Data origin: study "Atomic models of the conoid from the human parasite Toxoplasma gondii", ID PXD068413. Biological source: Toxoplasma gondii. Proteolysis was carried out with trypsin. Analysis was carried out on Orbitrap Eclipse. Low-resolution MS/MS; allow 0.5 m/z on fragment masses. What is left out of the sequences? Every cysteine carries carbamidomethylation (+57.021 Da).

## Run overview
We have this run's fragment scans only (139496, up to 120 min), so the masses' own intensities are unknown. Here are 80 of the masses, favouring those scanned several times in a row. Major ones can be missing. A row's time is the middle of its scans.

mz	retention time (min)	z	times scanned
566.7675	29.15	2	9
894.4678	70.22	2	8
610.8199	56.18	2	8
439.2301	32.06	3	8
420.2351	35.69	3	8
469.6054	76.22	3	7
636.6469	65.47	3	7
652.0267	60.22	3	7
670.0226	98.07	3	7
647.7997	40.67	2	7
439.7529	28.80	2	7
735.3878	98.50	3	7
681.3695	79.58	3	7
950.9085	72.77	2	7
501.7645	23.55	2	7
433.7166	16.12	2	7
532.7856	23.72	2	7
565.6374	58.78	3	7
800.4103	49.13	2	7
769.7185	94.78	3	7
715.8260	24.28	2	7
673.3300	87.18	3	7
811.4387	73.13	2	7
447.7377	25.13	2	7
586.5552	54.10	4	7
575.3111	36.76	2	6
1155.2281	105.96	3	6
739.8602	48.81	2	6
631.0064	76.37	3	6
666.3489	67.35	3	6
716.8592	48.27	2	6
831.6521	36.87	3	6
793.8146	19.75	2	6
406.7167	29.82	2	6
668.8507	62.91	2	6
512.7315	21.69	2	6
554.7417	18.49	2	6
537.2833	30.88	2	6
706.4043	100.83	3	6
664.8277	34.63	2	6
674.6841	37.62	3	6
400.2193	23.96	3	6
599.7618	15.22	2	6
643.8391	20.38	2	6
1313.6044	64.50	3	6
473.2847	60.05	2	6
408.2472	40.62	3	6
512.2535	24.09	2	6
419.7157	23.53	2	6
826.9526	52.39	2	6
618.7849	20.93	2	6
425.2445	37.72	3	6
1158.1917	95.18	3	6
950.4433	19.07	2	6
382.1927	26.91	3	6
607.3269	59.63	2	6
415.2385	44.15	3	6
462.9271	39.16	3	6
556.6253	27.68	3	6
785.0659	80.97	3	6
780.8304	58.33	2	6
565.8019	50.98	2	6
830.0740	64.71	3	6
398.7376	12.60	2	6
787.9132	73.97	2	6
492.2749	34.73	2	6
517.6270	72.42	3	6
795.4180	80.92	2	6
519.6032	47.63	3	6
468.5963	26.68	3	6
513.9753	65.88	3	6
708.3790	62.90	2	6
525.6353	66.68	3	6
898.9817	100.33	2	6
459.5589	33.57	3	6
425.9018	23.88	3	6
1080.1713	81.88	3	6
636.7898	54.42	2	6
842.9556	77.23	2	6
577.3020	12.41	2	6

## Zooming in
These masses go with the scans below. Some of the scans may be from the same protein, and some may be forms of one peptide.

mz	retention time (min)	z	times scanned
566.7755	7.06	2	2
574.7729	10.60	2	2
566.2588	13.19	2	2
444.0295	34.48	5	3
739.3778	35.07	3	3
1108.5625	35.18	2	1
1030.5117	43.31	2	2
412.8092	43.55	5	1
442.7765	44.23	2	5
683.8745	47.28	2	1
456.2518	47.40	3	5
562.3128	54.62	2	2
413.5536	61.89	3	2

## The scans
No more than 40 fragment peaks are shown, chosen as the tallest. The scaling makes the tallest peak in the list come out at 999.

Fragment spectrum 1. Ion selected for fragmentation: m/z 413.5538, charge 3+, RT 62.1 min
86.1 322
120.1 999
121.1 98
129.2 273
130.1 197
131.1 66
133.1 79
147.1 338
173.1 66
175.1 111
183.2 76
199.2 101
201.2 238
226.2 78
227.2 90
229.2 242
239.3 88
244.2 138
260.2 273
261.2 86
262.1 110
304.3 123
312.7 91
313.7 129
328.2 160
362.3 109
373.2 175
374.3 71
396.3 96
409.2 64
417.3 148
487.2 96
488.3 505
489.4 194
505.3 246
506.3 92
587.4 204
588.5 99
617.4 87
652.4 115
Best hit: DKTCFVDLLK 0.99
Interpreted peaks: 86.1 immonium L/I | 120.1 immonium F | 129.2 y1-H2O | 147.1 y1 | 173.1 b3++ | 226.2 b2-H2O | 244.2 b2 | 260.2 y2 | 373.2 y3 | 487.2 b4-H2O | 488.3 y4 | 489.4 y4 iso1 | 505.3 b4 | 506.3 b4 iso1 | 587.4 y5 | 588.5 y5 iso1 | 652.4 b5

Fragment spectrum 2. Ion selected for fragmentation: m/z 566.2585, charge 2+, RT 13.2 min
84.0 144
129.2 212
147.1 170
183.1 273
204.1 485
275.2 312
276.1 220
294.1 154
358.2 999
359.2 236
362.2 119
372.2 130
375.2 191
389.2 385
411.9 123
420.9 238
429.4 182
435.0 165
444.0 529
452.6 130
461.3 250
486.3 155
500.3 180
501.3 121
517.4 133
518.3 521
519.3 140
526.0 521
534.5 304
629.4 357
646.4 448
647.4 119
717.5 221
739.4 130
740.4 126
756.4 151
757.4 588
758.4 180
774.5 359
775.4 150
Best hit: [-17.0265]-QVM[+15.9949]QQENAGK 0.99
Interpreted peaks: 84.0 a1 | 129.2 y1-H2O | 147.1 y1 | 183.1 a2 | 204.1 y2 | 275.2 y3 | 358.2 b3 | 359.2 b3 iso1 | 372.2 y4-NH3 | 389.2 y4 | 461.3 y8++ | 486.3 b4 | 500.3 y5-H2O | 518.3 y5 | 519.3 y5 iso1 | 629.4 y6-NH3 | 646.4 y6 | 647.4 y6 iso1 | 756.4 y7-H2O | 757.4 y7-NH3 | 758.4 y7-NH3 iso1 | 774.5 y7 | 775.4 y7 iso1

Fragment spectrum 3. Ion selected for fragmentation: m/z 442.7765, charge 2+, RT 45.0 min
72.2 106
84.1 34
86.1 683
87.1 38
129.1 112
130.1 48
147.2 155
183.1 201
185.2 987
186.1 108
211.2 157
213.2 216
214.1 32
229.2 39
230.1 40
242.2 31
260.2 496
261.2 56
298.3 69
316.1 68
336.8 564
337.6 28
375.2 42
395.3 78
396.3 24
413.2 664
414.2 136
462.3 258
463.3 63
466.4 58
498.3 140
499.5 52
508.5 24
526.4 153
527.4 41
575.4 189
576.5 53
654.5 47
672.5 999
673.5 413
Best hit: VIPLSDIK 0.99
Interpreted peaks: 86.1 immonium L/I | 129.1 y1-H2O | 147.2 y1 | 185.2 a2 | 213.2 b2 | 242.2 y2-H2O | 260.2 y2 | 336.8 y6++ | 375.2 y3 | 462.3 y4 | 463.3 y4 iso1 | 575.4 y5 | 576.5 y5 iso1 | 654.5 y6-H2O | 672.5 y6 | 673.5 y6 iso1

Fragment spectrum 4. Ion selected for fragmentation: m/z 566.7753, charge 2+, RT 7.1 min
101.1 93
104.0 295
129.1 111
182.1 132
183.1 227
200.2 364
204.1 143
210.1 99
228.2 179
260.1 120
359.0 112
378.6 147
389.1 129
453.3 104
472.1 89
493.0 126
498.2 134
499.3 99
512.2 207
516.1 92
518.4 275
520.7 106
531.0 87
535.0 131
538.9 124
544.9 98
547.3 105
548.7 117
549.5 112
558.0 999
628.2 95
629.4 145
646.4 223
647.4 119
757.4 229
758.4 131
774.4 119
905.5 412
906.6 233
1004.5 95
Compared with scan 2, this peptide measures about 1.03 Da heavier. Recurring here: scan 2's y2, y4, y5, y6 and y7.
Best hit: QVMQQENAGK 0.99
Interpreted peaks: 101.1 a1 | 104.0 immonium M | 129.1 y1-H2O | 200.2 a2 | 204.1 y2 | 210.1 b2-H2O | 228.2 b2 | 359.0 b3 | 389.1 y4 | 453.3 y8++ | 518.4 y5 | 558.0 p-H2O++ | 629.4 y6-NH3 | 646.4 y6 | 647.4 y6 iso1 | 757.4 y7-NH3 | 758.4 y7-NH3 iso1 | 774.4 y7 | 905.5 y8 | 906.6 y8 iso1 | 1004.5 y9

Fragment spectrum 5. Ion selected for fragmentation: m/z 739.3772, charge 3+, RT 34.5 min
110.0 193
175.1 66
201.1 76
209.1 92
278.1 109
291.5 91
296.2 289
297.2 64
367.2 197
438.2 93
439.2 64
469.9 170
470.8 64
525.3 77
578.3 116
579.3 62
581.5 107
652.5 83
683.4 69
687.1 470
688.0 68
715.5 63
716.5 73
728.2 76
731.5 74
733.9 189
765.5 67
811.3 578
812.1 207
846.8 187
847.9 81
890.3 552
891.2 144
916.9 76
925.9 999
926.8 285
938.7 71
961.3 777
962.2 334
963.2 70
Best hit: ASHAASAPQVTAADIEDLHRR 0.90
Interpreted peaks: 110.0 immonium H | 175.1 y1 | 278.1 b3-H2O | 291.5 y4++ | 296.2 b3 | 367.2 b4 | 438.2 b5 | 469.9 y7++ | 525.3 b6 | 578.3 b7-H2O | 581.5 y4 | 687.1 y19+++ | 811.3 y14++ | 846.8 y15++ | 890.3 y16++ | 925.9 y17++ | 938.7 y7 | 961.3 y18++

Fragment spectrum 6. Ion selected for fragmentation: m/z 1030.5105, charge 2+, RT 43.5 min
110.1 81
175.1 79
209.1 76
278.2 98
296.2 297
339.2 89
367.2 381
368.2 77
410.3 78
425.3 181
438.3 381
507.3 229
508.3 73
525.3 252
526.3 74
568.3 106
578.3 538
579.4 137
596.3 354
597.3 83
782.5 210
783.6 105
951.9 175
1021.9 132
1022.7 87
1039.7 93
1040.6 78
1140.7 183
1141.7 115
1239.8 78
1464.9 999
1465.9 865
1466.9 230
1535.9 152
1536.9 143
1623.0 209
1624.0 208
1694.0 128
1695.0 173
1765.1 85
Relative to scan 5, this peptide measures about 156.10 Da lighter. Shared peaks include that scan's b3, b4, b5, b6 and y1. Shifted by that mass: that scan's y4 to 425.3 (y3 here), y7 to 782.5 (y6 here).
Best hit: ASHAASAPQVTAADIEDLHR 0.99
Interpreted peaks: 110.1 immonium H | 175.1 y1 | 278.2 b3-H2O | 296.2 b3 | 339.2 a4 | 367.2 b4 | 368.2 b4 iso1 | 410.3 a5 | 425.3 y3 | 438.3 b5 | 507.3 b6-H2O | 525.3 b6 | 526.3 b6 iso1 | 568.3 a7 | 578.3 b7-H2O | 579.4 b7-H2O iso1 | 596.3 b7 | 597.3 b7 iso1 | 782.5 y6 | 783.6 y6 iso1 | 951.9 y18++ | 1021.9 p-H2O++ | 1039.7 y9 | 1040.6 y9 iso1 | 1140.7 y10 | 1141.7 y10 iso1 | 1239.8 y11 | 1464.9 y13 | 1465.9 y13 iso1 | 1535.9 y14 | 1536.9 y14 iso1 | 1623.0 y15 | 1624.0 y15 iso1 | 1694.0 y16 | 1765.1 y17

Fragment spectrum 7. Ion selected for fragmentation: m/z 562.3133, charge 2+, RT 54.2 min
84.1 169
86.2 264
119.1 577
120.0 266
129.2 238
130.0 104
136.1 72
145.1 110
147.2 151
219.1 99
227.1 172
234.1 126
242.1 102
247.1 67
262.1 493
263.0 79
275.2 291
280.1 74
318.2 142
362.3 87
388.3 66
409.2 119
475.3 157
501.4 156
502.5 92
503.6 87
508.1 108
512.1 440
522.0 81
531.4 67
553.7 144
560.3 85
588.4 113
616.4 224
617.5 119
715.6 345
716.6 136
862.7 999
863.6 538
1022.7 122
Best hit: TCFVDLLKK 0.99
Interpreted peaks: 86.2 immonium L/I | 129.2 y1-H2O | 147.2 y1 | 234.1 a2 | 262.1 b2 | 275.2 y2 | 388.3 y3 | 409.2 b3 | 501.4 y4 | 512.1 y8++ | 553.7 p-H2O++ | 616.4 y5 | 617.5 y5 iso1 | 715.6 y6 | 716.6 y6 iso1 | 862.7 y7 | 863.6 y7 iso1 | 1022.7 y8

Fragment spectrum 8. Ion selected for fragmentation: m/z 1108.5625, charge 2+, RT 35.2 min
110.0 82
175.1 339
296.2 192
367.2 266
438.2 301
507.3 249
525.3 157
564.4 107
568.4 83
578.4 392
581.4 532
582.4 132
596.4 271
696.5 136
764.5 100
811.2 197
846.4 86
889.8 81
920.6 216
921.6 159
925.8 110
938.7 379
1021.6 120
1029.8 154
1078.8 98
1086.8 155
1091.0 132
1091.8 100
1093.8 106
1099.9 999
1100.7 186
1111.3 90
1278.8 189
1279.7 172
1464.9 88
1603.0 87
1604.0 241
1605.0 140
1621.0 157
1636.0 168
Same neutral mass as scan 5, in a different charge state. Shared peaks include scan 5's b5, b6, y1, y4, y7, y14++, y15++ and y17++.
Best hit: ASHAASAPQVTAADIEDLHRR 0.99
Interpreted peaks: 175.1 y1 | 296.2 b3 | 367.2 b4 | 438.2 b5 | 507.3 b6-H2O | 525.3 b6 | 564.4 y4-NH3 | 568.4 a7 | 578.4 b7-H2O | 581.4 y4 | 582.4 y4 iso1 | 596.4 b7 | 696.5 y5 | 811.2 y14++ | 846.4 y15++ | 920.6 b10 | 925.8 y17++ | 938.7 y7 | 1021.6 b11 | 1029.8 y19++ | 1099.9 p-H2O++ | 1278.8 b14 or y11-H2O | 1604.0 y14-NH3 | 1605.0 y14-NH3 iso1 | 1621.0 y14

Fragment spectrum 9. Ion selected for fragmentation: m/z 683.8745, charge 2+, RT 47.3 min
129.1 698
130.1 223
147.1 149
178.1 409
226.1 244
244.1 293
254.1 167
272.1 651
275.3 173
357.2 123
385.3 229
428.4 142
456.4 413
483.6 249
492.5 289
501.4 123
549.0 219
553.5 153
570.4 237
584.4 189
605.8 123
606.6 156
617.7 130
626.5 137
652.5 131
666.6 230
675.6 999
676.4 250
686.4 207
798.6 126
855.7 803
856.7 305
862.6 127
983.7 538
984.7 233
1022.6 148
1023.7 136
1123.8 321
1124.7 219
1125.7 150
Compared with scan 1, this peptide measures about 128.09 Da heavier. Shared peaks include scan 1's b2, b5 and y1. Shifted by that mass: that scan's y3 to 501.4 (y4 here).
Best hit: DKTCFVDLLKK 0.99
Interpreted peaks: 129.1 y1-H2O | 147.1 y1 | 226.1 b2-H2O | 244.1 b2 | 275.3 y2 | 501.4 y4 | 553.5 y9-H2O++ | 626.5 y10++ | 652.5 b5 | 862.6 y7 | 1022.6 y8 | 1123.8 y9 | 1124.7 y9 iso1

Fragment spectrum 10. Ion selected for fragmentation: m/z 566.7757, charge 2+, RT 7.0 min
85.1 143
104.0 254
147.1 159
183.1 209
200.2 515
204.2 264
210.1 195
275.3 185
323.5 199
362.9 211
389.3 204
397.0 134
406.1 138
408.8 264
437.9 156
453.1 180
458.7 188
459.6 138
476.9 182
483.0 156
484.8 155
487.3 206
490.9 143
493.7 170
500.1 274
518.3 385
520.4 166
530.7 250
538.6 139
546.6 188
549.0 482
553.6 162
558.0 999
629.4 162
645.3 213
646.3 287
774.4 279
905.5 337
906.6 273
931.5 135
The same precursor as scan 4 and at about the same time. Recurring here: that scan's y2, y4, y5, y6, y7 and y8.
Best hit: QVMQQENAGK 0.99
Interpreted peaks: 104.0 immonium M | 147.1 y1 | 200.2 a2 | 204.2 y2 | 210.1 b2-H2O | 275.3 y3 | 389.3 y4 | 487.3 b4 | 518.3 y5 | 558.0 p-H2O++ | 646.3 y6 | 774.4 y7 | 905.5 y8

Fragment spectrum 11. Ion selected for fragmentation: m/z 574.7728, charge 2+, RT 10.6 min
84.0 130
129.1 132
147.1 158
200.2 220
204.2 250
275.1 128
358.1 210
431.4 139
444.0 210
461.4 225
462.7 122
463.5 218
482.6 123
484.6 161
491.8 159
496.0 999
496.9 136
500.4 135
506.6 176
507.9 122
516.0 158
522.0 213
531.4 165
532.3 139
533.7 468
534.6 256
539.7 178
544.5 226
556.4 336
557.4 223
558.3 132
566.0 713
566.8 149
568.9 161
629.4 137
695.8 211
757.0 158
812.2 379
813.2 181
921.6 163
Relative to scan 10, this peptide measures about 15.99 Da heavier. Shared peaks include scan 10's y1, y2 and y3. Moved by the same mass: that scan's y8 to 921.6.
Best hit: QVM[+15.9949]QQENAGK 0.90
Interpreted peaks: 129.1 y1-H2O | 147.1 y1 | 200.2 a2 | 204.2 y2 | 275.1 y3 | 358.1 b3-NH3 | 461.4 y8++ | 566.0 p-H2O++ | 629.4 y6-NH3 | 921.6 y8

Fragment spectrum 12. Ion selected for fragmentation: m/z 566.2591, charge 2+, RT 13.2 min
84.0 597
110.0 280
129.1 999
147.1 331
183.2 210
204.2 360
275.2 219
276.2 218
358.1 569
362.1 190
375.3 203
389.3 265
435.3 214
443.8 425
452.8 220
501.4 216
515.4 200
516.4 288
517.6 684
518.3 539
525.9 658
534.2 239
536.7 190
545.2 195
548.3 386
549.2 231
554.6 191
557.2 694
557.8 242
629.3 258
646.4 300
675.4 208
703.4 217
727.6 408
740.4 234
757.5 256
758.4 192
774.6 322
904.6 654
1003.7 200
The same precursor as scan 2 and at about the same time. Shared peaks include scan 2's b3, y1, y2, y3, y4, y5 and y6.
Best hit: [-17.0265]-QVM[+15.9949]QQENAGK 0.99
Interpreted peaks: 84.0 a1 | 129.1 y1-H2O | 147.1 y1 | 183.2 a2 | 204.2 y2 | 275.2 y3 | 358.1 b3 | 389.3 y4 | 518.3 y5 | 557.2 p-H2O++ | 629.3 y6-NH3 | 646.4 y6 | 757.5 y7-NH3

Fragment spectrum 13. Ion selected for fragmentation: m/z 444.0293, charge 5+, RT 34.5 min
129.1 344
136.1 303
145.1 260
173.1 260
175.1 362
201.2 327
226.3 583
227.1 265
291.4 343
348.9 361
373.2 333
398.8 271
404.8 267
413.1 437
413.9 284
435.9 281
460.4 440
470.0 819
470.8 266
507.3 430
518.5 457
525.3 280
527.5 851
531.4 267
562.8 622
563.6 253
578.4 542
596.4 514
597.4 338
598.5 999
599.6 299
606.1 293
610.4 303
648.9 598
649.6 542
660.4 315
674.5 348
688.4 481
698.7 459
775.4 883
Same neutral mass as scan 8, at another charge. Recurring here: scan 8's b6, b7 and y1.
Best hit: ASHAASAPQVTAADIEDLHRR 0.99
Interpreted peaks: 175.1 y1 | 525.3 b6 | 596.4 b7 | 598.5 y10++ | 648.9 y11++ | 698.7 y12++

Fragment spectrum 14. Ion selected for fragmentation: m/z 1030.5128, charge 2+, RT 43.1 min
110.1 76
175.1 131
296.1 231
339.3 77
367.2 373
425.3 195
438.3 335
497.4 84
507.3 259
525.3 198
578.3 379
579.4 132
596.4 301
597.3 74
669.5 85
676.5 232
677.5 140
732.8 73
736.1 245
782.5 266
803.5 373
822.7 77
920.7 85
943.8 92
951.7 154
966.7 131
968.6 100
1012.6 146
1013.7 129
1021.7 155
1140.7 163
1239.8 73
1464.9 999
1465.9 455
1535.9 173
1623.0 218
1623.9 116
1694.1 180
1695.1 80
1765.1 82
The same precursor as scan 6 and at about the same time. Shared peaks include that scan's y10, y11, y13, y14, y15, y16, y17 and y18++.
Best hit: ASHAASAPQVTAADIEDLHR 0.99
Interpreted peaks: 110.1 immonium H | 175.1 y1 | 296.1 b3 | 339.3 a4 | 367.2 b4 | 425.3 y3 | 438.3 b5 | 497.4 a6 | 507.3 b6-H2O | 525.3 b6 | 578.3 b7-H2O | 579.4 b7-H2O iso1 | 596.4 b7 | 597.3 b7 iso1 | 669.5 y5 | 732.8 y13++ | 782.5 y6 | 803.5 b9-H2O | 920.7 b10 | 943.8 b19++ | 951.7 y18++ | 968.6 y8 | 1140.7 y10 | 1239.8 y11 | 1464.9 y13 | 1465.9 y13 iso1 | 1535.9 y14 | 1623.0 y15 | 1623.9 y15 iso1 | 1694.1 y16 | 1695.1 y16 iso1 | 1765.1 y17

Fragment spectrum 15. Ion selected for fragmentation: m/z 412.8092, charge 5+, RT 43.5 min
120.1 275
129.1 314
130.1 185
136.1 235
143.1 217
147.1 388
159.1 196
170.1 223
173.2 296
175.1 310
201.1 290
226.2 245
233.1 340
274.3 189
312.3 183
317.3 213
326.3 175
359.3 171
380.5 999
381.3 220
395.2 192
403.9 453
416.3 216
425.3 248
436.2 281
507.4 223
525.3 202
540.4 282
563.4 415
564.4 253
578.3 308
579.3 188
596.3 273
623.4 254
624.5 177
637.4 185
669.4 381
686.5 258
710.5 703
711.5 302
Same neutral mass as scan 14, at another charge and at about the same time. The peaks in common include that scan's b6, b7, y1, y3 and y5.
Best hit: ASHAASAPQVTAADIEDLHR 0.90
Interpreted peaks: 159.1 b2 | 175.1 y1 | 312.3 y2 | 425.3 y3 | 525.3 b6 | 540.4 y4 | 596.3 b7 | 669.4 y5

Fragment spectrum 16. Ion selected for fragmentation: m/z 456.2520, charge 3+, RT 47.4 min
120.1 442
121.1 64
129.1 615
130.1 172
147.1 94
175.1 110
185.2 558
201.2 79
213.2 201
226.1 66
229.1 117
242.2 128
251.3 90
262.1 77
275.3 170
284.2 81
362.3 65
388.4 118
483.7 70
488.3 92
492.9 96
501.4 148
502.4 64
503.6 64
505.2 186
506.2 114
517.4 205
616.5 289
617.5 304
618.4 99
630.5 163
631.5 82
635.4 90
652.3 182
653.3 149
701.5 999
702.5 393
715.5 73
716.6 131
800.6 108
The same neutral mass as scan 9, in a different charge state and at about the same time. Shared peaks include that scan's b5, y1, y2 and y4.
Best hit: DKTCFVDLLKK 0.99
Interpreted peaks: 120.1 immonium F | 129.1 y1-H2O | 147.1 y1 | 226.1 b2-H2O | 251.3 y4++ | 275.3 y2 | 388.4 y3 | 488.3 b4-NH3 | 501.4 y4 | 502.4 y4 iso1 | 505.2 b4 | 616.5 y5 | 617.5 y10-H2O++ | 652.3 b5 | 715.5 y6

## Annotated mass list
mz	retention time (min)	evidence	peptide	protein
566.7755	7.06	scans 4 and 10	QVMQQENAGK	ISP1
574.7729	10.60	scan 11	QVM[+15.9949]QQENAGK	ISP1
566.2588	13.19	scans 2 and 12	[-17.0265]-QVM[+15.9949]QQENAGK	ISP1
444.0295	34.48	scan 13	ASHAASAPQVTAADIEDLHRR	ISP1
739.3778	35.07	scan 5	ASHAASAPQVTAADIEDLHRR	ISP1
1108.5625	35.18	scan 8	ASHAASAPQVTAADIEDLHRR	ISP1
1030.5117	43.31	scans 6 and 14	ASHAASAPQVTAADIEDLHR	ISP1
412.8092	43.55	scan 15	ASHAASAPQVTAADIEDLHR	ISP1
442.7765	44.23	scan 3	VIPLSDIK	ISP1
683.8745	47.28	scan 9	DKTCFVDLLKK	ISP1
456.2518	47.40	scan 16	DKTCFVDLLKK	ISP1
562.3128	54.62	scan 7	TCFVDLLKK	ISP1
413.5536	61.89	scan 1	DKTCFVDLLK	ISP1

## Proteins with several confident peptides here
- Scans 1, 2, 3, 4, 5, 6, 7, 8, 9, 10, 11, 12, 13, 14, 15 and 16: 7 peptides of IMC sub-compartment protein ISP1 (ISP1, A0A125YZB4). These scans cover residues 17-26, 51-71, 111-118 and 163-173 of its 176 residues.